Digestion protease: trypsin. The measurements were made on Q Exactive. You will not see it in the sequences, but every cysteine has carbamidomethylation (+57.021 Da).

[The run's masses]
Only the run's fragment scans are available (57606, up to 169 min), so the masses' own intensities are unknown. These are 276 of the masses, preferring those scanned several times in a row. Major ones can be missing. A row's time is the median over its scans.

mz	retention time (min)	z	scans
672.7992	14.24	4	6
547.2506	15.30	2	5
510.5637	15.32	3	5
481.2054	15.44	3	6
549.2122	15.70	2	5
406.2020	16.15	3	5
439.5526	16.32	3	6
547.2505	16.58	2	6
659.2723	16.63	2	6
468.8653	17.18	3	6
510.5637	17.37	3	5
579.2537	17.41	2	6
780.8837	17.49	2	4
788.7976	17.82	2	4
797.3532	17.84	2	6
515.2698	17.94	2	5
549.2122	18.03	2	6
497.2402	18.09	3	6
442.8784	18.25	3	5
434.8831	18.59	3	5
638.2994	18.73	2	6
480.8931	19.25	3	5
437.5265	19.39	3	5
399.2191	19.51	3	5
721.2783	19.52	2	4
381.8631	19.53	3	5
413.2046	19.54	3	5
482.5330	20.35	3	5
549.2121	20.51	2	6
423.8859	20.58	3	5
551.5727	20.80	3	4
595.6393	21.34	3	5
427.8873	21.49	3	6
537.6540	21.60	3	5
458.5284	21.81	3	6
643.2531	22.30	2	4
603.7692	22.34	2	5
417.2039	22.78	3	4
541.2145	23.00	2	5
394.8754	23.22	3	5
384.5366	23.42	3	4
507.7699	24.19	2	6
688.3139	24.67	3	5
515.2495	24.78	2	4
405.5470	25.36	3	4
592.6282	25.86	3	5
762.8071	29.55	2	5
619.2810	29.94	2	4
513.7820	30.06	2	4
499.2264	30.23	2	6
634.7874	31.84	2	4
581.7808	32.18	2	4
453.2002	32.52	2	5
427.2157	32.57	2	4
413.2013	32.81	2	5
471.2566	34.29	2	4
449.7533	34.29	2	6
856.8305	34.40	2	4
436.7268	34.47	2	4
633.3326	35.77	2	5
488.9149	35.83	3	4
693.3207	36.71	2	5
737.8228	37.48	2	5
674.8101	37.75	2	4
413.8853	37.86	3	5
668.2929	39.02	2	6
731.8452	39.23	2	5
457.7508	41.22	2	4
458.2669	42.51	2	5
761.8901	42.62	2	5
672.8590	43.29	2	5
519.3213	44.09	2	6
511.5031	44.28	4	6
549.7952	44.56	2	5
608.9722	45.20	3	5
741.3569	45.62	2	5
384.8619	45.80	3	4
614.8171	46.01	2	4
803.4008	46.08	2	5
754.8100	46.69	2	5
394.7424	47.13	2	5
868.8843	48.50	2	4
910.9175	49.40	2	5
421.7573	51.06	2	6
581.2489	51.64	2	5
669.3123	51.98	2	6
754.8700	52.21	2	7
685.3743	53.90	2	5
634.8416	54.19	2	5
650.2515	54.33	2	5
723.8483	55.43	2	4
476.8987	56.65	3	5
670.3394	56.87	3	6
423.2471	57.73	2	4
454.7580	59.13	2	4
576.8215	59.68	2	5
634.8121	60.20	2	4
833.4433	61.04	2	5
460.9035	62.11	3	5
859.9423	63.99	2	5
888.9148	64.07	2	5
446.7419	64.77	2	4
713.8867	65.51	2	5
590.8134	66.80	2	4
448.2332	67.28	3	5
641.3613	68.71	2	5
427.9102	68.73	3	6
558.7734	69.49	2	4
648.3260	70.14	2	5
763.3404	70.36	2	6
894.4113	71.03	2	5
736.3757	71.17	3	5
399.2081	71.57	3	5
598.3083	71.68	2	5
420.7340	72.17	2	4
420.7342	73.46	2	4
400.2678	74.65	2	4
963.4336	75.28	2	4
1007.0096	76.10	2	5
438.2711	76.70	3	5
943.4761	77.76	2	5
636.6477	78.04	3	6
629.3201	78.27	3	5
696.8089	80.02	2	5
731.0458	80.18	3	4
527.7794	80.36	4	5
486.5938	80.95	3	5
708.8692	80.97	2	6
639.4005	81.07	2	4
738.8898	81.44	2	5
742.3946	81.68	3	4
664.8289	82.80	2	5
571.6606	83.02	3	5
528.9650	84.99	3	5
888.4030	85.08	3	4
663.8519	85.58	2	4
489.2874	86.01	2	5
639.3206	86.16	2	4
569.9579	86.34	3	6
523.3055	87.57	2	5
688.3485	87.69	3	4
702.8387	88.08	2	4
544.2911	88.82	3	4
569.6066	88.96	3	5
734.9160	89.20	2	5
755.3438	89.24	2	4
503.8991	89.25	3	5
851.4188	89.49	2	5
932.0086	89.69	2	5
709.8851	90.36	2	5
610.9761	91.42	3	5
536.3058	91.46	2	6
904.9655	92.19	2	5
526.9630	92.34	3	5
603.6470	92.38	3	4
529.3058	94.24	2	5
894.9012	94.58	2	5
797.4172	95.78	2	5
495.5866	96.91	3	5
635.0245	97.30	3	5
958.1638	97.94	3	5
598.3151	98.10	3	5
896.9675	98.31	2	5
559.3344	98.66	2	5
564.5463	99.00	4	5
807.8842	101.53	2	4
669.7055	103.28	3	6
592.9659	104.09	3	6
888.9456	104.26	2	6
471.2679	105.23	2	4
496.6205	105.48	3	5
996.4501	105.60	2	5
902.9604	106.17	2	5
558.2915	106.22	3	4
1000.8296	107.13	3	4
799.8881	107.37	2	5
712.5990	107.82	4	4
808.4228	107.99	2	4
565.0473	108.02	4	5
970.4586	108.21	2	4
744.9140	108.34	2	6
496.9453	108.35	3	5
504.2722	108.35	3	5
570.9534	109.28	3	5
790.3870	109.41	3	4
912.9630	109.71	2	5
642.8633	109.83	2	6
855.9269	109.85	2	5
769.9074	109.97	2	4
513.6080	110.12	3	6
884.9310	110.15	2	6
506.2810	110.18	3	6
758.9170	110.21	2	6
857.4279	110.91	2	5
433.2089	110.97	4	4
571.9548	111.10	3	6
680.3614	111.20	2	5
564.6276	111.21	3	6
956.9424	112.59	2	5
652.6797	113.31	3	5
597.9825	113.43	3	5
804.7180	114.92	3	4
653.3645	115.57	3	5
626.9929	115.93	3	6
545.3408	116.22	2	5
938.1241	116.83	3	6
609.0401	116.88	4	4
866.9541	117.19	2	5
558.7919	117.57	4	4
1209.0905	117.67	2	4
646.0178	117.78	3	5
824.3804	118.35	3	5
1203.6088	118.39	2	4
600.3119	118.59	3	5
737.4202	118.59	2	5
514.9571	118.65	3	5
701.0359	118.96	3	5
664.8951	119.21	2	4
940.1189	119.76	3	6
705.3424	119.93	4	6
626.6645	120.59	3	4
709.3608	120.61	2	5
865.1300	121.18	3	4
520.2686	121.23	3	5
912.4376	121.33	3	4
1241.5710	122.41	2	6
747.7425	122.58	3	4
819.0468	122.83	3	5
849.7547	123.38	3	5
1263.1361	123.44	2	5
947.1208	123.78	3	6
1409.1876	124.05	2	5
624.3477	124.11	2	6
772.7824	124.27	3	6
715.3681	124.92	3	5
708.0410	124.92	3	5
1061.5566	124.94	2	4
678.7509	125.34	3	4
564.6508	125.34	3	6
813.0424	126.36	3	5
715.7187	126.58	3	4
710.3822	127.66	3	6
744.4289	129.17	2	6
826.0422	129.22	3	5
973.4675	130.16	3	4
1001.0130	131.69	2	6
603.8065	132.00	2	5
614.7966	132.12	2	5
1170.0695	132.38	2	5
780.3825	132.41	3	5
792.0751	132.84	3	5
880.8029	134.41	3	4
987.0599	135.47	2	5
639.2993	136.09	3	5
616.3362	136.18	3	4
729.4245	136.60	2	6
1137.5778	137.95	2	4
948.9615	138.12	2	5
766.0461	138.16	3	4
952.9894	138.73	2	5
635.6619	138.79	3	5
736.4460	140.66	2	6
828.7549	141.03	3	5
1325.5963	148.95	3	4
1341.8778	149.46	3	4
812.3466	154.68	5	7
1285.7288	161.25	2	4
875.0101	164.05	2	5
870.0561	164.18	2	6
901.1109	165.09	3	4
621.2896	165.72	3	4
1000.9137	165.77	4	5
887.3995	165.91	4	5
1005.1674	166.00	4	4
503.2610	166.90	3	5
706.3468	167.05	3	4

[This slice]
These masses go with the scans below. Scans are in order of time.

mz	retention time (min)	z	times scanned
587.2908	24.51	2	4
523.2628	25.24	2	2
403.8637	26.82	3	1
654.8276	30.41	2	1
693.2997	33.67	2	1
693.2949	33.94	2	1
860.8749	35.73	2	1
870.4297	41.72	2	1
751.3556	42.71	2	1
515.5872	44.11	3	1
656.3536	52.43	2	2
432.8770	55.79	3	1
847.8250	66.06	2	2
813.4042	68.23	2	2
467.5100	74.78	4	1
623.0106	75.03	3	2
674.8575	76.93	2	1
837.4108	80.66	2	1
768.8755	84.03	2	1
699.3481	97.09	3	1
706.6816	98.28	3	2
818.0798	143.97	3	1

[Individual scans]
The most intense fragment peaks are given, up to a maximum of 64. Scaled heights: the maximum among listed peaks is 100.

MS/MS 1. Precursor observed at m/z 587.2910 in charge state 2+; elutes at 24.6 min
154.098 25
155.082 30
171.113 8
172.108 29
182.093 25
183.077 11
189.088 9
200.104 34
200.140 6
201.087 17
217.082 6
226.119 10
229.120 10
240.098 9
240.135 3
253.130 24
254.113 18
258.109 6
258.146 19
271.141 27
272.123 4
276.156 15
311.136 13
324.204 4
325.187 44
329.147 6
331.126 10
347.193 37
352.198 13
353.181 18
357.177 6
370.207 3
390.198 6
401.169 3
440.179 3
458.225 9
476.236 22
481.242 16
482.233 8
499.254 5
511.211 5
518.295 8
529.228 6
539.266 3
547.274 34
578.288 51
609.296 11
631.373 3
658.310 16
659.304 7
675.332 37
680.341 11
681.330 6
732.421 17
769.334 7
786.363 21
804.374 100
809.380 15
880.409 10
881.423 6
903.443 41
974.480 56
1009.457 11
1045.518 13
Matches:
- QAAVEQAEAEK: 0.99
Assigned peaks:
154.098 25 unassigned
155.082 30 unassigned
171.113 8 internal AV
172.108 29 a_2
182.093 25 b_2-18
183.077 11 b_2-17
189.088 9 unassigned
200.104 34 b_2
200.140 6 unassigned
201.087 17 internal AE
217.082 6 unassigned
226.119 10 unassigned
229.120 10 internal VE
240.098 9 internal EQ-18
240.135 3 unassigned
253.130 24 b_3-18
254.113 18 b_3-17
258.109 6 internal EQ
258.146 19 y_2-18
271.141 27 b_3
272.123 4 internal AEA
276.156 15 y_2
311.136 13 internal EQA-18
324.204 4 unassigned
325.187 44 unassigned
329.147 6 internal EQA
331.126 10 unassigned
347.193 37 y_3
352.198 13 b_4-18
353.181 18 b_4-17
357.177 6 internal VEQ
370.207 3 b_4
390.198 6 unassigned
401.169 3 internal AEAE
440.179 3 unassigned
458.225 9 y_4-18
476.236 22 y_4
481.242 16 b_5-18
482.233 8 unassigned
499.254 5 b_5
511.211 5 unassigned
518.295 8 unassigned
529.228 6 unassigned
539.266 3 unassigned
547.274 34 y_5
578.288 51 p-18^2
609.296 11 b_6-18
631.373 3 unassigned
658.310 16 y_6-17
659.304 7 unassigned
675.332 37 y_6
680.341 11 b_7-18
681.330 6 unassigned
732.421 17 unassigned
769.334 7 unassigned
786.363 21 y_7-18
804.374 100 y_7
809.380 15 b_8-18
880.409 10 unassigned
881.423 6 unassigned
903.443 41 y_8
974.480 56 y_9
1009.457 11 b_10-18
1045.518 13 y_10

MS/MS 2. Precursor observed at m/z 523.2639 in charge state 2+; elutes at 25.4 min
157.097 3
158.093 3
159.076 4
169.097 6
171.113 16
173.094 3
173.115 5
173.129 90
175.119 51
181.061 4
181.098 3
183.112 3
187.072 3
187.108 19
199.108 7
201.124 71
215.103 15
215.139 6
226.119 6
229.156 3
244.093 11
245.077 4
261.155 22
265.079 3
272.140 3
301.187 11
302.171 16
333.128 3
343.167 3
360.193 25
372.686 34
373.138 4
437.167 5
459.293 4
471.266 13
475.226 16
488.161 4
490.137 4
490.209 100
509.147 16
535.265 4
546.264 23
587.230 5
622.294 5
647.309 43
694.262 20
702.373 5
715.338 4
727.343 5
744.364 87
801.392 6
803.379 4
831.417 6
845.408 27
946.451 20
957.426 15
Matches:
- SITPTADANR: 0.90
Assigned peaks:
157.097 3 unassigned
158.093 3 y_1-17
159.076 4 internal AD-28
169.097 6 unassigned
171.113 16 internal TP-28
173.094 3 internal TA
173.115 5 unassigned
173.129 90 a_2
175.119 51 y_1
181.061 4 unassigned
181.098 3 internal TP-18
183.112 3 b_2-18
187.072 3 internal AD
187.108 19 unassigned
199.108 7 internal TP
201.124 71 b_2
215.103 15 unassigned
215.139 6 internal IT
226.119 6 unassigned
229.156 3 unassigned
244.093 11 unassigned
245.077 4 unassigned
261.155 22 unassigned
265.079 3 unassigned
272.140 3 unassigned
301.187 11 unassigned
302.171 16 b_3
333.128 3 unassigned
343.167 3 unassigned
360.193 25 unassigned
372.686 34 y_7^2
373.138 4 unassigned
437.167 5 unassigned
459.293 4 unassigned
471.266 13 unassigned
475.226 16 y_4
488.161 4 unassigned
490.137 4 unassigned
490.209 100 unassigned
509.147 16 unassigned
535.265 4 unassigned
546.264 23 y_5
587.230 5 unassigned
622.294 5 unassigned
647.309 43 y_6
694.262 20 unassigned
702.373 5 unassigned
715.338 4 unassigned
727.343 5 y_7-17
744.364 87 y_7
801.392 6 unassigned
803.379 4 unassigned
831.417 6 unassigned
845.408 27 y_8
946.451 20 unassigned
957.426 15 unassigned

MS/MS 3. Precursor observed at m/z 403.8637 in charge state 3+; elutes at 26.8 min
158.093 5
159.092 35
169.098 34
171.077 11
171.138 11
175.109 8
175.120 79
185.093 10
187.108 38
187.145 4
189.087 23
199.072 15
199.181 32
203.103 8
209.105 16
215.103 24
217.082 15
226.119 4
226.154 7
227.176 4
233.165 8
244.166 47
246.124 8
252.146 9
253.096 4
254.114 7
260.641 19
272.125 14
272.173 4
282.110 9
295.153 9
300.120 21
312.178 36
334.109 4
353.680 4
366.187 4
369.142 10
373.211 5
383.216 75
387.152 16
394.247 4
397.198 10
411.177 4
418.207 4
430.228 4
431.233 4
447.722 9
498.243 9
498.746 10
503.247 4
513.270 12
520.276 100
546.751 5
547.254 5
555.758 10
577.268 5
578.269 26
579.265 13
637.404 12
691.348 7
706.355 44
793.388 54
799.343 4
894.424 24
Matches:
- VDTTSWHAHR: 0.99
Assigned peaks:
158.093 5 y_1-17
159.092 35 immonium W
169.098 34 unassigned
171.077 11 internal TS-18
171.138 11 unassigned
175.109 8 internal TT-28
175.120 79 y_1
185.093 10 internal TT-18
187.108 38 a_2
187.145 4 unassigned
189.087 23 internal TS
199.072 15 internal DT-18
199.181 32 unassigned
203.103 8 internal TT
209.105 16 internal HA
215.103 24 b_2
217.082 15 internal DT
226.119 4 unassigned
226.154 7 unassigned
227.176 4 unassigned
233.165 8 unassigned
244.166 47 unassigned
246.124 8 unassigned
252.146 9 unassigned
253.096 4 unassigned
254.114 7 unassigned
260.641 19 y_4^2
272.125 14 unassigned
272.173 4 unassigned
282.110 9 unassigned
295.153 9 y_2-17
300.120 21 unassigned
312.178 36 y_2
334.109 4 unassigned
353.680 4 y_5^2
366.187 4 y_3-17
369.142 10 unassigned
373.211 5 unassigned
383.216 75 y_3
387.152 16 unassigned
394.247 4 unassigned
397.198 10 y_6^2
411.177 4 internal SWH
418.207 4 unassigned
430.228 4 unassigned
431.233 4 unassigned
447.722 9 y_7^2
498.243 9 y_8^2
498.746 10 y_8^2 iso1
503.247 4 y_4-17
513.270 12 unassigned
520.276 100 y_4
546.751 5 y_9-18^2
547.254 5 y_9-18^2 iso1
555.758 10 y_9^2
577.268 5 unassigned
578.269 26 unassigned
579.265 13 unassigned
637.404 12 unassigned
691.348 7 unassigned
706.355 44 y_5
793.388 54 y_6
799.343 4 unassigned
894.424 24 y_7

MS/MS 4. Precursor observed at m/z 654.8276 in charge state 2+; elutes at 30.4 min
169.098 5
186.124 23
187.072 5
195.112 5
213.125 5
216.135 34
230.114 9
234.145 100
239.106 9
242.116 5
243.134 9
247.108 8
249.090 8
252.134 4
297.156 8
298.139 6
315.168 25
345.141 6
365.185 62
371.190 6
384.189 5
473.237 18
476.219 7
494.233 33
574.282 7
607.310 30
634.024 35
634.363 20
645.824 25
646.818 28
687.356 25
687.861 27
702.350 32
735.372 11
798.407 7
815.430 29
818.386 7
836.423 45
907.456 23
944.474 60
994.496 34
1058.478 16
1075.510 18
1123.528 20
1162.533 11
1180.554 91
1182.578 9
Matches:
- KGESQTAMELSK: 0.99
Assigned peaks:
169.098 5 b_2-17
186.124 23 b_2
187.072 5 internal GE
195.112 5 unassigned
213.125 5 unassigned
216.135 34 y_2-18
230.114 9 internal QT
234.145 100 y_2
239.106 9 unassigned
242.116 5 unassigned
243.134 9 internal EL
247.108 8 unassigned
249.090 8 unassigned
252.134 4 unassigned
297.156 8 b_3-18
298.139 6 b_3-17
315.168 25 b_3
345.141 6 internal ESQ
365.185 62 unassigned
371.190 6 unassigned
384.189 5 b_4-18
473.237 18 unassigned
476.219 7 unassigned
494.233 33 unassigned
574.282 7 unassigned
607.310 30 y_5
634.024 35 unassigned
634.363 20 unassigned
645.824 25 p-18^2
646.818 28 unassigned
687.356 25 unassigned
687.861 27 unassigned
702.350 32 b_7
735.372 11 unassigned
798.407 7 unassigned
815.430 29 unassigned
818.386 7 unassigned
836.423 45 unassigned
907.456 23 y_8
944.474 60 unassigned
994.496 34 y_9
1058.478 16 b_10-17
1075.510 18 b_10
1123.528 20 y_10
1162.533 11 b_11
1180.554 91 y_11
1182.578 9 unassigned

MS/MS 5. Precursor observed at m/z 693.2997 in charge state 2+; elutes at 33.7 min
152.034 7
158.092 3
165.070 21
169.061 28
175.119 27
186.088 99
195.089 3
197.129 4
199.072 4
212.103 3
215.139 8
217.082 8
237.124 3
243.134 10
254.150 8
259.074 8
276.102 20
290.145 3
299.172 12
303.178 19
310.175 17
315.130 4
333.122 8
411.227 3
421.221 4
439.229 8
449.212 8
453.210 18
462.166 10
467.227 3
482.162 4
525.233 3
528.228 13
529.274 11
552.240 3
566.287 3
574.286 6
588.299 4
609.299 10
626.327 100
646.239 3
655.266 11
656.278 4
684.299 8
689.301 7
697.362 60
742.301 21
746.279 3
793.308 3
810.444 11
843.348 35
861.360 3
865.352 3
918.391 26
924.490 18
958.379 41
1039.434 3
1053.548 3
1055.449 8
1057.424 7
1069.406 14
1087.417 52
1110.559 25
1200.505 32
Matches:
- GQIEDTSSDYDR: 0.90
Assigned peaks:
152.034 7 unassigned
158.092 3 a_2
165.070 21 unassigned
169.061 28 b_2-17
175.119 27 y_1
186.088 99 b_2
195.089 3 unassigned
197.129 4 unassigned
199.072 4 internal DT-18
212.103 3 unassigned
215.139 8 internal IE-28
217.082 8 internal DT
237.124 3 unassigned
243.134 10 internal IE
254.150 8 unassigned
259.074 8 unassigned
276.102 20 unassigned
290.145 3 y_2
299.172 12 b_3
303.178 19 unassigned
310.175 17 unassigned
315.130 4 unassigned
333.122 8 unassigned
411.227 3 unassigned
421.221 4 unassigned
439.229 8 unassigned
449.212 8 unassigned
453.210 18 y_3
462.166 10 unassigned
467.227 3 unassigned
482.162 4 unassigned
525.233 3 b_5-18
528.228 13 unassigned
529.274 11 unassigned
552.240 3 unassigned
566.287 3 unassigned
574.286 6 unassigned
588.299 4 unassigned
609.299 10 unassigned
626.327 100 unassigned
646.239 3 unassigned
655.266 11 y_5
656.278 4 y_11-17^2
684.299 8 unassigned
689.301 7 unassigned
697.362 60 unassigned
742.301 21 y_6
746.279 3 unassigned
793.308 3 unassigned
810.444 11 unassigned
843.348 35 y_7
861.360 3 unassigned
865.352 3 unassigned
918.391 26 unassigned
924.490 18 unassigned
958.379 41 y_8
1039.434 3 unassigned
1053.548 3 unassigned
1055.449 8 unassigned
1057.424 7 unassigned
1069.406 14 y_9-18
1087.417 52 y_9
1110.559 25 unassigned
1200.505 32 y_10

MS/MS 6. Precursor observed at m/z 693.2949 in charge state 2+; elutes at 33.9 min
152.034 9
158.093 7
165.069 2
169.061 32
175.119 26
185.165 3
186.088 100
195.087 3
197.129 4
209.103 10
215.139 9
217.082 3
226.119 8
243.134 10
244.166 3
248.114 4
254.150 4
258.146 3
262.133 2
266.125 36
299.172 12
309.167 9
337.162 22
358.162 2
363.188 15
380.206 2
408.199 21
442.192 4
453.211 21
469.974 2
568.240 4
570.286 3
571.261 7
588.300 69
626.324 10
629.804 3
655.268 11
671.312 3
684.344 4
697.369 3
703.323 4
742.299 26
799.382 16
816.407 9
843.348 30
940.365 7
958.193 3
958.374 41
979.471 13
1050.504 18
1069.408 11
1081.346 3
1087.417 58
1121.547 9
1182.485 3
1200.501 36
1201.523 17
The same precursor as scan 5 and at about the same time. Shared peaks include scan 5's y_1, y_3, y_5, y_6, y_7, y_8, y_9 and y_10.
Matches:
- GQIEDTSSDYDR: 0.99
Assigned peaks:
152.034 9 unassigned
158.093 7 a_2
165.069 2 unassigned
169.061 32 b_2-17
175.119 26 y_1
185.165 3 unassigned
186.088 100 b_2
195.087 3 unassigned
197.129 4 unassigned
209.103 10 unassigned
215.139 9 internal IE-28
217.082 3 internal DT
226.119 8 unassigned
243.134 10 internal IE
244.166 3 unassigned
248.114 4 unassigned
254.150 4 unassigned
258.146 3 unassigned
262.133 2 unassigned
266.125 36 unassigned
299.172 12 b_3
309.167 9 unassigned
337.162 22 unassigned
358.162 2 internal IED
363.188 15 unassigned
380.206 2 unassigned
408.199 21 unassigned
442.192 4 unassigned
453.211 21 y_3
469.974 2 unassigned
568.240 4 y_4
570.286 3 unassigned
571.261 7 unassigned
588.300 69 unassigned
626.324 10 unassigned
629.804 3 unassigned
655.268 11 y_5
671.312 3 unassigned
684.344 4 unassigned
697.369 3 unassigned
703.323 4 unassigned
742.299 26 y_6
799.382 16 unassigned
816.407 9 unassigned
843.348 30 y_7
940.365 7 y_8-18
958.193 3 unassigned
958.374 41 y_8
979.471 13 unassigned
1050.504 18 unassigned
1069.408 11 y_9-18
1081.346 3 unassigned
1087.417 58 y_9
1121.547 9 unassigned
1182.485 3 y_10-18
1200.501 36 y_10
1201.523 17 unassigned

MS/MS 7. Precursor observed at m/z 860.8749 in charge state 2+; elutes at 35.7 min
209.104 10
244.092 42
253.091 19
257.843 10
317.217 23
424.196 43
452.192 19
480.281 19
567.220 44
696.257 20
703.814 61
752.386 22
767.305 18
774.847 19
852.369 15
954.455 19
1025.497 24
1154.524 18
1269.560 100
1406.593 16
Matches:
- GDAAHDEASDSGQYGLK: 0.99
Assigned peaks:
209.104 10 internal AH
244.092 42 b_3
253.091 19 internal HD
257.843 10 unassigned
317.217 23 y_3
424.196 43 a_5
452.192 19 b_5
480.281 19 y_4
567.220 44 b_6
696.257 20 b_7
703.814 61 y_13^2
752.386 22 y_7
767.305 18 b_8
774.847 19 y_15^2
852.369 15 p-17^2
954.455 19 y_9
1025.497 24 y_10
1154.524 18 y_11
1269.560 100 y_12
1406.593 16 y_13

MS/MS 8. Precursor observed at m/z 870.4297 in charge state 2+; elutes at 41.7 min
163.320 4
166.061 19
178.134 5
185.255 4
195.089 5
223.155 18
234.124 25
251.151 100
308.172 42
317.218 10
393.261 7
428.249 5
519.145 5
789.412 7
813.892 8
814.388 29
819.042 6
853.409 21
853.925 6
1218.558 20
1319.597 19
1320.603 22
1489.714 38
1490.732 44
Matches:
- LHGLTGENEDQTQGIK: 0.90
Assigned peaks:
163.320 4 unassigned
166.061 19 unassigned
178.134 5 unassigned
185.255 4 unassigned
195.089 5 internal HG
223.155 18 a_2
234.124 25 unassigned
251.151 100 b_2
308.172 42 b_3
317.218 10 y_3
393.261 7 unassigned
428.249 5 y_4-17
519.145 5 unassigned
789.412 7 y_7
813.892 8 y_15^2
814.388 29 unassigned
819.042 6 unassigned
853.409 21 unassigned
853.925 6 unassigned
1218.558 20 y_11
1319.597 19 y_12
1320.603 22 y_12 iso1
1489.714 38 y_14
1490.732 44 unassigned

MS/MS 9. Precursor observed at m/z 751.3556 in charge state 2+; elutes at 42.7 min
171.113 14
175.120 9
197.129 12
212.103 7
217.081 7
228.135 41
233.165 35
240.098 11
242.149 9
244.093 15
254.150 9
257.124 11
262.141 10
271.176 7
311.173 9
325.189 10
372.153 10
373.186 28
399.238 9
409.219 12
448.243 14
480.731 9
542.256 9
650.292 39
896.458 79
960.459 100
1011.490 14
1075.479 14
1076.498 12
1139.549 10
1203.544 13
Matches:
- GLGAGADPNVGM[Oxidation]EAAR: 0.90
Assigned peaks:
171.113 14 b_2
175.120 9 y_1
197.129 12 unassigned
212.103 7 internal PN
217.081 7 unassigned
228.135 41 b_3
233.165 35 unassigned
240.098 11 unassigned
242.149 9 internal LGA
244.093 15 internal GAD
254.150 9 unassigned
257.124 11 internal GAGA
262.141 10 unassigned
271.176 7 unassigned
311.173 9 internal PNV
325.189 10 unassigned
372.153 10 unassigned
373.186 28 unassigned
399.238 9 unassigned
409.219 12 b_6-18
448.243 14 unassigned
480.731 9 y_9^2
542.256 9 b_7
650.292 39 y_6
896.458 79 y_9-64
960.459 100 y_9
1011.490 14 y_10-64
1075.479 14 y_10
1076.498 12 unassigned
1139.549 10 y_12-64
1203.544 13 y_12

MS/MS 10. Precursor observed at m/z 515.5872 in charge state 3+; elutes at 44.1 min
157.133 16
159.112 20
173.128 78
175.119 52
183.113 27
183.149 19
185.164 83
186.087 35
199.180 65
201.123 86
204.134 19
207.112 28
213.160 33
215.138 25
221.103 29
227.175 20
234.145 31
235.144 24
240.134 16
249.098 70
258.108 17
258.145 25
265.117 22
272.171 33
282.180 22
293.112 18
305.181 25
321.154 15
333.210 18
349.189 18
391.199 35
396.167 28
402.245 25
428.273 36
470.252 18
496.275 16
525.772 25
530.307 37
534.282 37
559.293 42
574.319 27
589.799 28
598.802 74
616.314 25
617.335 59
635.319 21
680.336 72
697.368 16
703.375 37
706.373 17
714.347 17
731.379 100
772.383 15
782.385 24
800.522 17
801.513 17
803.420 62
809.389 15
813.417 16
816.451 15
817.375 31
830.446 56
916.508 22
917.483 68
Matches:
- GGAYEQLEGPDRPR: 0.99
Assigned peaks:
157.133 16 unassigned
159.112 20 unassigned
173.128 78 unassigned
175.119 52 y_1
183.113 27 unassigned
183.149 19 unassigned
185.164 83 unassigned
186.087 35 b_3
199.180 65 unassigned
201.123 86 unassigned
204.134 19 unassigned
207.112 28 unassigned
213.160 33 unassigned
215.138 25 unassigned
221.103 29 unassigned
227.175 20 unassigned
234.145 31 unassigned
235.144 24 unassigned
240.134 16 unassigned
249.098 70 unassigned
258.108 17 unassigned
258.145 25 unassigned
265.117 22 unassigned
272.171 33 y_2
282.180 22 unassigned
293.112 18 unassigned
305.181 25 unassigned
321.154 15 unassigned
333.210 18 unassigned
349.189 18 y_6^2
391.199 35 unassigned
396.167 28 unassigned
402.245 25 unassigned
428.273 36 y_3
470.252 18 y_8^2
496.275 16 unassigned
525.772 25 y_9-17^2
530.307 37 unassigned
534.282 37 y_9^2
559.293 42 unassigned
574.319 27 unassigned
589.799 28 y_10-18^2
598.802 74 y_10^2
616.314 25 unassigned
617.335 59 unassigned
635.319 21 unassigned
680.336 72 y_11^2
697.368 16 y_6
703.375 37 unassigned
706.373 17 unassigned
714.347 17 unassigned
731.379 100 unassigned
772.383 15 unassigned
782.385 24 unassigned
800.522 17 unassigned
801.513 17 unassigned
803.420 62 unassigned
809.389 15 y_7-17
813.417 16 unassigned
816.451 15 unassigned
817.375 31 unassigned
830.446 56 unassigned
916.508 22 unassigned
917.483 68 unassigned

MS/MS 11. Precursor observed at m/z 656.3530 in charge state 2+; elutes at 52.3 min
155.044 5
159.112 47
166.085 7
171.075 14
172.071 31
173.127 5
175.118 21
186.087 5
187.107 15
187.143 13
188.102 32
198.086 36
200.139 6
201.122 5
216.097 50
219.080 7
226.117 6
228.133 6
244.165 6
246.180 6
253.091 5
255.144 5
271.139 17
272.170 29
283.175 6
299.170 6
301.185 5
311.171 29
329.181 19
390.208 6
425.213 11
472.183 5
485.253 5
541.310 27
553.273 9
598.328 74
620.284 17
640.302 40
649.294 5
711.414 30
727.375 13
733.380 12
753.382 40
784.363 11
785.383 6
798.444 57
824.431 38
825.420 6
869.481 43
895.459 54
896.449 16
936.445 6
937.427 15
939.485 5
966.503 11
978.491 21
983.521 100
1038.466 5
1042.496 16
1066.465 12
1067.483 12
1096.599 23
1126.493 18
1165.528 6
Matches:
- NTINASLGPATPR: 0.99
Assigned peaks:
155.044 5 unassigned
159.112 47 unassigned
166.085 7 unassigned
171.075 14 unassigned
172.071 31 unassigned
173.127 5 internal SL-28
175.118 21 y_1
186.087 5 internal NA
187.107 15 unassigned
187.143 13 unassigned
188.102 32 a_2
198.086 36 b_2-18
200.139 6 internal IN-28
201.122 5 internal SL
216.097 50 b_2
219.080 7 unassigned
226.117 6 internal GPA
228.133 6 internal IN
244.165 6 unassigned
246.180 6 unassigned
253.091 5 unassigned
255.144 5 y_2-17
271.139 17 unassigned
272.170 29 y_2
283.175 6 unassigned
299.170 6 internal INA
301.185 5 a_3
311.171 29 b_3-18
329.181 19 b_3
390.208 6 unassigned
425.213 11 b_4-18
472.183 5 unassigned
485.253 5 unassigned
541.310 27 y_5
553.273 9 unassigned
598.328 74 y_6
620.284 17 unassigned
640.302 40 unassigned
649.294 5 unassigned
711.414 30 y_7
727.375 13 unassigned
733.380 12 unassigned
753.382 40 b_8-18
784.363 11 unassigned
785.383 6 unassigned
798.444 57 y_8
824.431 38 unassigned
825.420 6 unassigned
869.481 43 y_9
895.459 54 unassigned
896.449 16 unassigned
936.445 6 unassigned
937.427 15 unassigned
939.485 5 b_10
966.503 11 y_10-17
978.491 21 unassigned
983.521 100 y_10
1038.466 5 unassigned
1042.496 16 unassigned
1066.465 12 unassigned
1067.483 12 unassigned
1096.599 23 y_11
1126.493 18 unassigned
1165.528 6 unassigned

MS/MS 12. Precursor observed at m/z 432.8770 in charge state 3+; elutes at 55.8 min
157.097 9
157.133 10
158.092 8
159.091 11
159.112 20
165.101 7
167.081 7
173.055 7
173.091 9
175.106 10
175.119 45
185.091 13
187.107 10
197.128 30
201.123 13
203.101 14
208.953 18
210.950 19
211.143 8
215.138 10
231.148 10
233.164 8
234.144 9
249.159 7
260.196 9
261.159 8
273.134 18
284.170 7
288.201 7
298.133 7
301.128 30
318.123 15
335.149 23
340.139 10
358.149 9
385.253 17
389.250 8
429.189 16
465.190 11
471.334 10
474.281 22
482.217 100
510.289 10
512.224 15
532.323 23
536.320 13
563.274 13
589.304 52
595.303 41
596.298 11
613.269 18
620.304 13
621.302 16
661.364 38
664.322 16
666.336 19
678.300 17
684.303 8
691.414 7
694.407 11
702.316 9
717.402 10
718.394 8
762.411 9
Matches:
- HYGATTAIFCR: 0.99
Assigned peaks:
157.097 9 unassigned
157.133 10 unassigned
158.092 8 y_1-17
159.091 11 unassigned
159.112 20 unassigned
165.101 7 unassigned
167.081 7 unassigned
173.055 7 unassigned
173.091 9 unassigned
175.106 10 unassigned
175.119 45 y_1
185.091 13 unassigned
187.107 10 unassigned
197.128 30 unassigned
201.123 13 unassigned
203.101 14 unassigned
208.953 18 unassigned
210.950 19 unassigned
211.143 8 unassigned
215.138 10 unassigned
231.148 10 unassigned
233.164 8 unassigned
234.144 9 unassigned
249.159 7 unassigned
260.196 9 unassigned
261.159 8 unassigned
273.134 18 a_2
284.170 7 unassigned
288.201 7 unassigned
298.133 7 unassigned
301.128 30 b_2
318.123 15 y_2-17
335.149 23 y_2
340.139 10 b_3-18
358.149 9 b_3
385.253 17 unassigned
389.250 8 unassigned
429.189 16 b_4
465.190 11 y_3-17
471.334 10 unassigned
474.281 22 unassigned
482.217 100 y_3
510.289 10 unassigned
512.224 15 b_5-18
532.323 23 unassigned
536.320 13 unassigned
563.274 13 unassigned
589.304 52 unassigned
595.303 41 y_4
596.298 11 unassigned
613.269 18 b_6-18
620.304 13 unassigned
621.302 16 unassigned
661.364 38 unassigned
664.322 16 unassigned
666.336 19 y_5
678.300 17 unassigned
684.303 8 b_7-18
691.414 7 unassigned
694.407 11 unassigned
702.316 9 b_7
717.402 10 unassigned
718.394 8 unassigned
762.411 9 unassigned

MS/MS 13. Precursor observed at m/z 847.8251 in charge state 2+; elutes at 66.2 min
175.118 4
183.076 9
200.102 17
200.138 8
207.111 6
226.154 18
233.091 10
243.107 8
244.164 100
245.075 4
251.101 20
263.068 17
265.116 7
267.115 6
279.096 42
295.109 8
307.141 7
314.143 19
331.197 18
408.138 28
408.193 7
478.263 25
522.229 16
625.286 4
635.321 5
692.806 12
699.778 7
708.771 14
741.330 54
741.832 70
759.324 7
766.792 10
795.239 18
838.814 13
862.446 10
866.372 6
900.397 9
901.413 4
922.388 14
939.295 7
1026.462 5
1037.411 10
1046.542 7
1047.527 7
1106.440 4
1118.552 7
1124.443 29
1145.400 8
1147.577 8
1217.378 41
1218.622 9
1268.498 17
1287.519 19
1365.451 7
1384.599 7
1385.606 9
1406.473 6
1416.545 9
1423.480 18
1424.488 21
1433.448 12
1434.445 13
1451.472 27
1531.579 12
Matches:
- YDEYSDYGSDFSPK + a sodium ion in place of a proton (+21.982 Da) (site open): 0.90
Assigned peaks:
175.118 4 unassigned
183.076 9 unassigned
200.102 17 unassigned
200.138 8 unassigned
207.111 6 unassigned
226.154 18 y_2-18
233.091 10 unassigned
243.107 8 unassigned
244.164 100 y_2
245.075 4 internal DE
251.101 20 a_2
263.068 17 unassigned
265.116 7 unassigned
267.115 6 unassigned
279.096 42 b_2
295.109 8 unassigned
307.141 7 unassigned
314.143 19 unassigned
331.197 18 y_3
408.138 28 b_3
408.193 7 unassigned
478.263 25 y_4
522.229 16 unassigned
625.286 4 unassigned
635.321 5 unassigned
692.806 12 unassigned
699.778 7 y_12-18^2
708.771 14 y_12^2
741.330 54 unassigned
741.832 70 unassigned
759.324 7 y_7
766.792 10 unassigned
795.239 18 unassigned
838.814 13 p-18^2
862.446 10 unassigned
866.372 6 unassigned
900.397 9 unassigned
901.413 4 unassigned
922.388 14 y_8
939.295 7 unassigned
1026.462 5 unassigned
1037.411 10 y_9
1046.542 7 unassigned
1047.527 7 unassigned
1106.440 4 y_10-18
1118.552 7 unassigned
1124.443 29 y_10
1145.400 8 unassigned
1147.577 8 unassigned
1217.378 41 b_10
1218.622 9 unassigned
1268.498 17 unassigned
1287.519 19 y_11
1365.451 7 unassigned
1384.599 7 unassigned
1385.606 9 unassigned
1406.473 6 unassigned
1416.545 9 y_12
1423.480 18 a_12
1424.488 21 a_12 iso1
1433.448 12 unassigned
1434.445 13 unassigned
1451.472 27 b_12
1531.579 12 y_13

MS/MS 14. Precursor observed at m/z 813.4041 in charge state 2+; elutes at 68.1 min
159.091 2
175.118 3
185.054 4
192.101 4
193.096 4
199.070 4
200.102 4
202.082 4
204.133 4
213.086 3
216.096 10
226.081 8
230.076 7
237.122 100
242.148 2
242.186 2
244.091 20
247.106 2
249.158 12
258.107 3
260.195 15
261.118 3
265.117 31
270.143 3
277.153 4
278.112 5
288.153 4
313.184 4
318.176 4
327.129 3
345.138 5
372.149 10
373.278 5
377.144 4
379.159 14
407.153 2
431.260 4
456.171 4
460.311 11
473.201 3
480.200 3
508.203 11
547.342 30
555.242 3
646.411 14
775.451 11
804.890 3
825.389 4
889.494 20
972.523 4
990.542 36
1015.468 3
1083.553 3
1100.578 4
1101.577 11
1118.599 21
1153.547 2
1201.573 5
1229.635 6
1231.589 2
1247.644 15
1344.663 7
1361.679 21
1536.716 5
Matches:
- TYNEQTNEVSSIIK: 0.99
Assigned peaks:
159.091 2 unassigned
175.118 3 unassigned
185.054 4 unassigned
192.101 4 unassigned
193.096 4 unassigned
199.070 4 unassigned
200.102 4 unassigned
202.082 4 unassigned
204.133 4 unassigned
213.086 3 unassigned
216.096 10 internal TN
226.081 8 internal NE-18
230.076 7 unassigned
237.122 100 a_2
242.148 2 unassigned
242.186 2 y_2-18
244.091 20 internal NE
247.106 2 b_2-18
249.158 12 unassigned
258.107 3 internal EQ
260.195 15 y_2
261.118 3 unassigned
265.117 31 b_2
270.143 3 internal SSI-18
277.153 4 unassigned
278.112 5 internal YN
288.153 4 internal SSI
313.184 4 unassigned
318.176 4 unassigned
327.129 3 internal TNE-18
345.138 5 internal TNE
372.149 10 internal NEQ
373.278 5 y_3
377.144 4 unassigned
379.159 14 b_3
407.153 2 internal YNE
431.260 4 unassigned
456.171 4 unassigned
460.311 11 y_4
473.201 3 unassigned
480.200 3 unassigned
508.203 11 b_4
547.342 30 y_5
555.242 3 unassigned
646.411 14 y_6
775.451 11 y_7
804.890 3 p-17^2
825.389 4 unassigned
889.494 20 y_8
972.523 4 y_9-18
990.542 36 y_9
1015.468 3 unassigned
1083.553 3 unassigned
1100.578 4 y_10-18
1101.577 11 y_10-17
1118.599 21 y_10
1153.547 2 unassigned
1201.573 5 unassigned
1229.635 6 y_11-18
1231.589 2 unassigned
1247.644 15 y_11
1344.663 7 y_12-17
1361.679 21 y_12
1536.716 5 unassigned

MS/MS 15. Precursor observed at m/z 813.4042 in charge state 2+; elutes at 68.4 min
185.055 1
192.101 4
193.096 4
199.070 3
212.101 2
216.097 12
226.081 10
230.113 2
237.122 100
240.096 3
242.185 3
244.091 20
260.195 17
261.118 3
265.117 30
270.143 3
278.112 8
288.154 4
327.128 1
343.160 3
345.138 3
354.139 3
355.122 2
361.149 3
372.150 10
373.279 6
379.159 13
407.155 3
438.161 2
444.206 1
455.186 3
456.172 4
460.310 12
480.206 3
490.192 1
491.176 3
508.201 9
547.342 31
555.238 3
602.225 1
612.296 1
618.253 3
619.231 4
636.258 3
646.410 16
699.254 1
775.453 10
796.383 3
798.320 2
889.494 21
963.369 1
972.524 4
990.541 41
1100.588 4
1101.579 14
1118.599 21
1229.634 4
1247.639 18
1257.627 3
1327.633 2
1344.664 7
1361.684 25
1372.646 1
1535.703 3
The same precursor as scan 14 and at about the same time. Shared peaks include that scan's y_5, y_6, y_7, y_8, y_9, y_10, y_11 and y_12.
Matches:
- TYNEQTNEVSSIIK: 0.99
Assigned peaks:
185.055 1 unassigned
192.101 4 unassigned
193.096 4 unassigned
199.070 3 unassigned
212.101 2 internal QT-18
216.097 12 internal TN
226.081 10 internal NE-18
230.113 2 internal QT
237.122 100 a_2
240.096 3 unassigned
242.185 3 y_2-18
244.091 20 internal NE
260.195 17 y_2
261.118 3 unassigned
265.117 30 b_2
270.143 3 internal SSI-18
278.112 8 internal YN
288.154 4 internal SSI
327.128 1 internal TNE-18
343.160 3 internal NEV
345.138 3 internal TNE
354.139 3 internal NEQ-18
355.122 2 unassigned
361.149 3 b_3-18
372.150 10 internal NEQ
373.279 6 y_3
379.159 13 b_3
407.155 3 internal YNE
438.161 2 unassigned
444.206 1 internal TNEV
455.186 3 unassigned
456.172 4 unassigned
460.310 12 y_4
480.206 3 a_4
490.192 1 b_4-18
491.176 3 b_4-17
508.201 9 b_4
547.342 31 y_5
555.238 3 unassigned
602.225 1 unassigned
612.296 1 unassigned
618.253 3 b_5-18
619.231 4 b_5-17
636.258 3 b_5
646.410 16 y_6
699.254 1 unassigned
775.453 10 y_7
796.383 3 unassigned
798.320 2 unassigned
889.494 21 y_8
963.369 1 b_8-17
972.524 4 y_9-18
990.541 41 y_9
1100.588 4 y_10-18
1101.579 14 y_10-17
1118.599 21 y_10
1229.634 4 y_11-18
1247.639 18 y_11
1257.627 3 unassigned
1327.633 2 unassigned
1344.664 7 y_12-17
1361.684 25 y_12
1372.646 1 unassigned
1535.703 3 unassigned

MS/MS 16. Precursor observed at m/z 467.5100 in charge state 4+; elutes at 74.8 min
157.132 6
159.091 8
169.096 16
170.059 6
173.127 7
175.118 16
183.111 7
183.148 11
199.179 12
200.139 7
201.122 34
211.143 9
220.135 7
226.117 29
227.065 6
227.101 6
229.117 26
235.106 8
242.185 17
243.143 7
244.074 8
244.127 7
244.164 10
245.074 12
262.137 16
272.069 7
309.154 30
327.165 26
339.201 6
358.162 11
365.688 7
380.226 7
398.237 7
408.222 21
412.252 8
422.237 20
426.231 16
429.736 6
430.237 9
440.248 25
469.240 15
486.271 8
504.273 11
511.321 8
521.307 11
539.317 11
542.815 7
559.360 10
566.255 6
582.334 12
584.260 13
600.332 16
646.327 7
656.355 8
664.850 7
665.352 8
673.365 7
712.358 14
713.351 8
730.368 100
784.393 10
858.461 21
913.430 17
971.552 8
Matches:
- LPAGTVEDLLKPENKDK: 0.99
Assigned peaks:
157.132 6 unassigned
159.091 8 unassigned
169.096 16 internal PA
170.059 6 unassigned
173.127 7 internal TV-28
175.118 16 unassigned
183.111 7 internal TV-18
183.148 11 a_2
199.179 12 unassigned
200.139 7 unassigned
201.122 34 internal TV
211.143 9 b_2
220.135 7 unassigned
226.117 29 internal PAG
227.065 6 internal ED-18
227.101 6 internal PE
229.117 26 internal VE
235.106 8 unassigned
242.185 17 internal LK
243.143 7 internal NK
244.074 8 unassigned
244.127 7 y_6^3
244.164 10 unassigned
245.074 12 internal ED
262.137 16 y_2
272.069 7 unassigned
309.154 30 unassigned
327.165 26 internal PAGT
339.201 6 b_4
358.162 11 unassigned
365.688 7 y_6^2
380.226 7 unassigned
398.237 7 unassigned
408.222 21 unassigned
412.252 8 a_5
422.237 20 b_5-18
426.231 16 internal PAGTV
429.736 6 y_7^2
430.237 9 unassigned
440.248 25 b_5
469.240 15 internal KPEN
486.271 8 y_8^2
504.273 11 y_4
511.321 8 a_6
521.307 11 b_6-18
539.317 11 b_6
542.815 7 y_9^2
559.360 10 unassigned
566.255 6 unassigned
582.334 12 unassigned
584.260 13 internal PENKD
600.332 16 y_10^2
646.327 7 unassigned
656.355 8 unassigned
664.850 7 y_11^2
665.352 8 y_11^2 iso1
673.365 7 b_13-18^2
712.358 14 y_6-18
713.351 8 y_6-17
730.368 100 y_6
784.393 10 unassigned
858.461 21 y_7
913.430 17 unassigned
971.552 8 y_8

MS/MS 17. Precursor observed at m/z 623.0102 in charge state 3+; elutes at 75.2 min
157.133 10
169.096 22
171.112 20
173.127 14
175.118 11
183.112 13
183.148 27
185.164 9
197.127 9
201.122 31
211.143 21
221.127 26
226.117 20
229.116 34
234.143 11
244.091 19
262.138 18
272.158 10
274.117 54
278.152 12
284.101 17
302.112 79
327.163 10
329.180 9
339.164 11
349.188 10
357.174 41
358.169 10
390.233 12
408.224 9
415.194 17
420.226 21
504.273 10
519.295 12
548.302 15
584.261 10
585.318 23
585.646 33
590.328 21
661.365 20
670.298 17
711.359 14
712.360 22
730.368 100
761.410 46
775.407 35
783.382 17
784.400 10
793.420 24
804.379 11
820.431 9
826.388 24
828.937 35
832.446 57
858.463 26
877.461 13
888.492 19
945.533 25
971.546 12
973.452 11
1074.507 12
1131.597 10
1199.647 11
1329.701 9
Same neutral mass as scan 16, at another charge and at about the same time. Shared peaks include that scan's b_2, y_2, y_4, y_6, y_7 and y_8.
Matches:
- LPAGTVEDLLKPENKDK: 0.99
Assigned peaks:
157.133 10 unassigned
169.096 22 unassigned
171.112 20 unassigned
173.127 14 unassigned
175.118 11 unassigned
183.112 13 unassigned
183.148 27 a_2
185.164 9 unassigned
197.127 9 unassigned
201.122 31 unassigned
211.143 21 b_2
221.127 26 unassigned
226.117 20 internal PAG
229.116 34 unassigned
234.143 11 unassigned
244.091 19 unassigned
262.138 18 y_2
272.158 10 unassigned
274.117 54 unassigned
278.152 12 unassigned
284.101 17 unassigned
302.112 79 unassigned
327.163 10 internal PAGT
329.180 9 internal AGTV
339.164 11 unassigned
349.188 10 unassigned
357.174 41 y_6-17^2
358.169 10 internal NKD
390.233 12 y_3
408.224 9 unassigned
415.194 17 unassigned
420.226 21 unassigned
504.273 10 y_4
519.295 12 unassigned
548.302 15 unassigned
584.261 10 internal PENKD
585.318 23 unassigned
585.646 33 unassigned
590.328 21 unassigned
661.365 20 unassigned
670.298 17 unassigned
711.359 14 unassigned
712.360 22 y_6-18
730.368 100 y_6
761.410 46 unassigned
775.407 35 unassigned
783.382 17 b_8
784.400 10 unassigned
793.420 24 y_14^2
804.379 11 unassigned
820.431 9 y_15-17^2
826.388 24 unassigned
828.937 35 y_15^2
832.446 57 unassigned
858.463 26 y_7
877.461 13 y_16^2
888.492 19 unassigned
945.533 25 unassigned
971.546 12 y_8
973.452 11 unassigned
1074.507 12 unassigned
1131.597 10 unassigned
1199.647 11 y_10
1329.701 9 unassigned

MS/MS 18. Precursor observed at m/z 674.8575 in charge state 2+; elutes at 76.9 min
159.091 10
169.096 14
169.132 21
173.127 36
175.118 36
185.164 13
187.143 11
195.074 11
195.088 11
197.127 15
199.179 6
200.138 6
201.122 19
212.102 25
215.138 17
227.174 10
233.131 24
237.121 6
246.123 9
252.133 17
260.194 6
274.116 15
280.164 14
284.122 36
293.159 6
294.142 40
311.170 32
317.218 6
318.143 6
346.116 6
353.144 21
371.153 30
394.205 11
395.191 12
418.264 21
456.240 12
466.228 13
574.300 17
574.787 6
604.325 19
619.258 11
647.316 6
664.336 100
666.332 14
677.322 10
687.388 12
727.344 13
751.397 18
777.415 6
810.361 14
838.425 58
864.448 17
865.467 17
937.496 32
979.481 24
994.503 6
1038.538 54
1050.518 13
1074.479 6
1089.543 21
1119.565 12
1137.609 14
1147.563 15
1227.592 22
Matches:
- NPVTVSFGETGLK: 0.99
Assigned peaks:
159.091 10 unassigned
169.096 14 unassigned
169.132 21 unassigned
173.127 36 unassigned
175.118 36 unassigned
185.164 13 unassigned
187.143 11 unassigned
195.074 11 b_2-17
195.088 11 unassigned
197.127 15 unassigned
199.179 6 unassigned
200.138 6 unassigned
201.122 19 unassigned
212.102 25 b_2
215.138 17 unassigned
227.174 10 unassigned
233.131 24 unassigned
237.121 6 unassigned
246.123 9 unassigned
252.133 17 unassigned
260.194 6 y_2
274.116 15 unassigned
280.164 14 unassigned
284.122 36 unassigned
293.159 6 b_3-18
294.142 40 b_3-17
311.170 32 b_3
317.218 6 y_3
318.143 6 unassigned
346.116 6 unassigned
353.144 21 unassigned
371.153 30 unassigned
394.205 11 b_4-18
395.191 12 b_4-17
418.264 21 y_4
456.240 12 unassigned
466.228 13 unassigned
574.300 17 unassigned
574.787 6 unassigned
604.325 19 y_6
619.258 11 unassigned
647.316 6 unassigned
664.336 100 unassigned
666.332 14 unassigned
677.322 10 unassigned
687.388 12 unassigned
727.344 13 unassigned
751.397 18 y_7
777.415 6 unassigned
810.361 14 unassigned
838.425 58 y_8
864.448 17 unassigned
865.467 17 unassigned
937.496 32 y_9
979.481 24 unassigned
994.503 6 unassigned
1038.538 54 y_10
1050.518 13 unassigned
1074.479 6 unassigned
1089.543 21 unassigned
1119.565 12 unassigned
1137.609 14 y_11
1147.563 15 unassigned
1227.592 22 unassigned

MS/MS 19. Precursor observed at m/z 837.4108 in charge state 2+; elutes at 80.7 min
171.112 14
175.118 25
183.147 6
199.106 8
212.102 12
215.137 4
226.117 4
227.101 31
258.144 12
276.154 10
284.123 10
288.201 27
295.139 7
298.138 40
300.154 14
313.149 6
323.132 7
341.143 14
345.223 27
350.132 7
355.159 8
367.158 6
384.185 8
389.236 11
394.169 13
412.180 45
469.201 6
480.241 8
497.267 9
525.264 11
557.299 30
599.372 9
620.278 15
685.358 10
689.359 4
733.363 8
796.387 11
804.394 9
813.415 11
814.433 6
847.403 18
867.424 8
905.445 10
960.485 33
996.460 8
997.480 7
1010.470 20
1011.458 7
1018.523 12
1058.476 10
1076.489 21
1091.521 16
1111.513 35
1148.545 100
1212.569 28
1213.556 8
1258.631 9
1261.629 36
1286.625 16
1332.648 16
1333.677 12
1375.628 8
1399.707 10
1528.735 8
Matches:
- GGPEAIGMFQQPDAVR via the M+1 peak: 0.99
Assigned peaks:
171.112 14 internal IG
175.118 25 y_1
183.147 6 unassigned
199.106 8 internal PE-28
212.102 12 b_3
215.137 4 unassigned
226.117 4 internal QP
227.101 31 internal PE
258.144 12 unassigned
276.154 10 unassigned
284.123 10 internal GPE
288.201 27 unassigned
295.139 7 unassigned
298.138 40 internal PEA
300.154 14 unassigned
313.149 6 a_4
323.132 7 b_4-18
341.143 14 b_4
345.223 27 y_3
350.132 7 unassigned
355.159 8 internal GPEA
367.158 6 unassigned
384.185 8 a_5
389.236 11 unassigned
394.169 13 b_5-18
412.180 45 b_5
469.201 6 internal QQPD
480.241 8 unassigned
497.267 9 a_6
525.264 11 b_6
557.299 30 y_5
599.372 9 unassigned
620.278 15 unassigned
685.358 10 y_6
689.359 4 unassigned
733.363 8 unassigned
796.387 11 y_7-17
804.394 9 unassigned
813.415 11 y_7
814.433 6 unassigned
847.403 18 unassigned
867.424 8 unassigned
905.445 10 unassigned
960.485 33 y_8
996.460 8 unassigned
997.480 7 unassigned
1010.470 20 unassigned
1011.458 7 unassigned
1018.523 12 unassigned
1058.476 10 unassigned
1076.489 21 unassigned
1091.521 16 y_9
1111.513 35 unassigned
1148.545 100 y_10
1212.569 28 unassigned
1213.556 8 b_12
1258.631 9 unassigned
1261.629 36 y_11
1286.625 16 unassigned
1332.648 16 unassigned
1333.677 12 unassigned
1375.628 8 unassigned
1399.707 10 unassigned
1528.735 8 unassigned

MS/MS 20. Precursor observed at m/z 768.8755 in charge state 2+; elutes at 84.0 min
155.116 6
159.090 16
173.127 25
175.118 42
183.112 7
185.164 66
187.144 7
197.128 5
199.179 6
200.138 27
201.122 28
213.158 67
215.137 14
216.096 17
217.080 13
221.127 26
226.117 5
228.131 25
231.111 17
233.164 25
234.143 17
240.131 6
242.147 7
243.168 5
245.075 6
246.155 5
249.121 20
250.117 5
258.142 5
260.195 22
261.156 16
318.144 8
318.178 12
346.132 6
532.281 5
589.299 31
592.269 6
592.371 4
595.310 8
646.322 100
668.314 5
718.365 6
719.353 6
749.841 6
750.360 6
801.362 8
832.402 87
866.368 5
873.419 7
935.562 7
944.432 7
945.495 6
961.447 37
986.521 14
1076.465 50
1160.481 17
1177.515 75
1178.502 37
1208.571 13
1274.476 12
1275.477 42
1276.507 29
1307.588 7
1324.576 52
Matches:
- VLFTDEWGGGTQAR: 0.99
Assigned peaks:
155.116 6 unassigned
159.090 16 immonium W
173.127 25 unassigned
175.118 42 y_1
183.112 7 unassigned
185.164 66 a_2
187.144 7 unassigned
197.128 5 unassigned
199.179 6 unassigned
200.138 27 unassigned
201.122 28 unassigned
213.158 67 b_2
215.137 14 unassigned
216.096 17 internal GGT
217.080 13 internal TD
221.127 26 internal FT-28
226.117 5 unassigned
228.131 25 unassigned
231.111 17 internal FT-18
233.164 25 internal LF-28
234.143 17 unassigned
240.131 6 unassigned
242.147 7 unassigned
243.168 5 unassigned
245.075 6 internal DE
246.155 5 y_2
249.121 20 internal FT
250.117 5 unassigned
258.142 5 unassigned
260.195 22 unassigned
261.156 16 internal LF
318.144 8 unassigned
318.178 12 unassigned
346.132 6 unassigned
532.281 5 y_5
589.299 31 y_6
592.269 6 unassigned
592.371 4 unassigned
595.310 8 unassigned
646.322 100 y_7
668.314 5 unassigned
718.365 6 unassigned
719.353 6 unassigned
749.841 6 unassigned
750.360 6 unassigned
801.362 8 unassigned
832.402 87 y_8
866.368 5 unassigned
873.419 7 unassigned
935.562 7 unassigned
944.432 7 unassigned
945.495 6 unassigned
961.447 37 y_9
986.521 14 unassigned
1076.465 50 y_10
1160.481 17 y_11-17
1177.515 75 y_11
1178.502 37 unassigned
1208.571 13 unassigned
1274.476 12 unassigned
1275.477 42 unassigned
1276.507 29 unassigned
1307.588 7 unassigned
1324.576 52 y_12

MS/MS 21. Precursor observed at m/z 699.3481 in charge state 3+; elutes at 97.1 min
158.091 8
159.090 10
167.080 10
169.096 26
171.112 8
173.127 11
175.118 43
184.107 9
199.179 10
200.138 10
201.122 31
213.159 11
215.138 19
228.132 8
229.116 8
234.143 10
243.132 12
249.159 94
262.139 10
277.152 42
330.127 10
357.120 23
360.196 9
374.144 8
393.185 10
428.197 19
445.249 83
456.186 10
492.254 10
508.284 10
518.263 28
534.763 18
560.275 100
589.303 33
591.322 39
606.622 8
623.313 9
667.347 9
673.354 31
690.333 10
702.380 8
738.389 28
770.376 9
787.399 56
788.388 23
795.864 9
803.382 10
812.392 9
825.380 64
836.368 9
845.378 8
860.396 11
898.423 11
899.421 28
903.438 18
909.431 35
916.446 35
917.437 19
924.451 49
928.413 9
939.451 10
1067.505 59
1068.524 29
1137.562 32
Matches:
- APSHVVFVDDLENLDGAAAR: 0.99
Assigned peaks:
158.091 8 y_1-17
159.090 10 unassigned
167.080 10 unassigned
169.096 26 b_2
171.112 8 unassigned
173.127 11 unassigned
175.118 43 y_1
184.107 9 unassigned
199.179 10 unassigned
200.138 10 unassigned
201.122 31 internal DL-28
213.159 11 unassigned
215.138 19 internal LE-28
228.132 8 a_3
229.116 8 internal DL
234.143 10 unassigned
243.132 12 internal LE
249.159 94 unassigned
262.139 10 unassigned
277.152 42 unassigned
330.127 10 internal VDD
357.120 23 unassigned
360.196 9 unassigned
374.144 8 unassigned
393.185 10 b_4
428.197 19 unassigned
445.249 83 y_5
456.186 10 unassigned
492.254 10 b_5
508.284 10 unassigned
518.263 28 unassigned
534.763 18 unassigned
560.275 100 y_6
589.303 33 unassigned
591.322 39 b_6
606.622 8 unassigned
623.313 9 unassigned
667.347 9 internal PSHVVF
673.354 31 y_7
690.333 10 unassigned
702.380 8 unassigned
738.389 28 b_7
770.376 9 y_8-17
787.399 56 y_8
788.388 23 unassigned
795.864 9 unassigned
803.382 10 unassigned
812.392 9 unassigned
825.380 64 unassigned
836.368 9 unassigned
845.378 8 unassigned
860.396 11 unassigned
898.423 11 y_9-18
899.421 28 y_9-17
903.438 18 unassigned
909.431 35 unassigned
916.446 35 y_9
917.437 19 b_18-17^2
924.451 49 unassigned
928.413 9 unassigned
939.451 10 unassigned
1067.505 59 b_10
1068.524 29 unassigned
1137.562 32 unassigned

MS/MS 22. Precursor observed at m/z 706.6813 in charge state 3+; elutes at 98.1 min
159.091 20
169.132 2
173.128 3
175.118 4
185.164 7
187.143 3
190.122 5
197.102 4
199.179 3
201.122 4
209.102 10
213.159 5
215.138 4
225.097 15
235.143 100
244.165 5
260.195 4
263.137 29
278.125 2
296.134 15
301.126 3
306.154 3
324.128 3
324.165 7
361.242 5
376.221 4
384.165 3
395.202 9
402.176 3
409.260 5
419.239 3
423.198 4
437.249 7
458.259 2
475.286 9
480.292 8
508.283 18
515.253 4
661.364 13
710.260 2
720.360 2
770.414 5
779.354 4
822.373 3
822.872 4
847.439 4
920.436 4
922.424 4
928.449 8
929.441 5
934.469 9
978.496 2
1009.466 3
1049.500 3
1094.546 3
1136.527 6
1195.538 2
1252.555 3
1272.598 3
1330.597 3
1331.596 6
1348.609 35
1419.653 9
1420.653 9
Matches:
- YVLVSHAPDSDSWWNTIK: 0.99
Assigned peaks:
159.091 20 immonium W
169.132 2 unassigned
173.128 3 unassigned
175.118 4 unassigned
185.164 7 internal VL-28
187.143 3 internal TI-28
190.122 5 unassigned
197.102 4 internal SH-28
199.179 3 unassigned
201.122 4 unassigned
209.102 10 internal HA
213.159 5 internal VL
215.138 4 internal TI
225.097 15 internal SH
235.143 100 a_2
244.165 5 unassigned
260.195 4 y_2
263.137 29 b_2
278.125 2 internal SHA-18
296.134 15 internal SHA
301.126 3 internal WN
306.154 3 internal HAP
324.128 3 unassigned
324.165 7 internal VSH
361.242 5 y_3
376.221 4 b_3
384.165 3 internal WNT-18
395.202 9 internal VSHA
402.176 3 internal WNT
409.260 5 unassigned
419.239 3 unassigned
423.198 4 unassigned
437.249 7 internal LVSH
458.259 2 y_4-17
475.286 9 b_4
480.292 8 unassigned
508.283 18 unassigned
515.253 4 unassigned
661.364 13 y_5
710.260 2 unassigned
720.360 2 unassigned
770.414 5 b_7
779.354 4 unassigned
822.373 3 b_14^2
822.872 4 b_14^2 iso1
847.439 4 y_6
920.436 4 unassigned
922.424 4 unassigned
928.449 8 y_16^2
929.441 5 unassigned
934.469 9 y_7
978.496 2 unassigned
1009.466 3 unassigned
1049.500 3 y_8
1094.546 3 unassigned
1136.527 6 y_9
1195.538 2 unassigned
1252.555 3 unassigned
1272.598 3 unassigned
1330.597 3 y_11-18
1331.596 6 unassigned
1348.609 35 y_11
1419.653 9 y_12
1420.653 9 y_12 iso1

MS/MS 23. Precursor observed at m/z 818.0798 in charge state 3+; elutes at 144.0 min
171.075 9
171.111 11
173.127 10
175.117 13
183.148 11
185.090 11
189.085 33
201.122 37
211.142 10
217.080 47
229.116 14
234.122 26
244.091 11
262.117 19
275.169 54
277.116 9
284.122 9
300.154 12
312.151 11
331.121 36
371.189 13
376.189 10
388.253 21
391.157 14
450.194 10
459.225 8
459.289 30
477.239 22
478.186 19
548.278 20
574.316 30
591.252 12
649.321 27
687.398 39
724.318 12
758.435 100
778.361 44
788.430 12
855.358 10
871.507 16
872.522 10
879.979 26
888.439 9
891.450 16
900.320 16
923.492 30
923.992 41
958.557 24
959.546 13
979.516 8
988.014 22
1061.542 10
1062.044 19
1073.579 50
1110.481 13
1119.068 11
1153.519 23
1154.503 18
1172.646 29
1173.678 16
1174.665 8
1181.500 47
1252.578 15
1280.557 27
Matches: unassigned

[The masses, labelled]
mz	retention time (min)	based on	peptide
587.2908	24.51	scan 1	QAAVEQAEAEK
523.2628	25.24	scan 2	SITPTADANR
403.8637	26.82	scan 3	VDTTSWHAHR
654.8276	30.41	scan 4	KGESQTAMELSK
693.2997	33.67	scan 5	GQIEDTSSDYDR
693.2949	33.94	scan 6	GQIEDTSSDYDR
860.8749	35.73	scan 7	GDAAHDEASDSGQYGLK
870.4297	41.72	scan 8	LHGLTGENEDQTQGIK
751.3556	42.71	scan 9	GLGAGADPNVGM[Oxidation]EAAR
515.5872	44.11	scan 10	GGAYEQLEGPDRPR
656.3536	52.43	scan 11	NTINASLGPATPR
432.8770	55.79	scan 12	HYGATTAIFCR
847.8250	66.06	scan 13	YDEYSDYGSDFSPK with a sodium ion in place of a proton (+21.982 Da); the site is not settled
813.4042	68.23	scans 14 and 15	TYNEQTNEVSSIIK
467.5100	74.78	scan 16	LPAGTVEDLLKPENKDK
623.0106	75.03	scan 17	LPAGTVEDLLKPENKDK
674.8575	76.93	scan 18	NPVTVSFGETGLK
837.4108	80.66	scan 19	GGPEAIGMFQQPDAVR via the M+1 peak
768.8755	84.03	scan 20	VLFTDEWGGGTQAR
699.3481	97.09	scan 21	APSHVVFVDDLENLDGAAAR
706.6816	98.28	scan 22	YVLVSHAPDSDSWWNTIK
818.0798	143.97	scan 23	unlabelled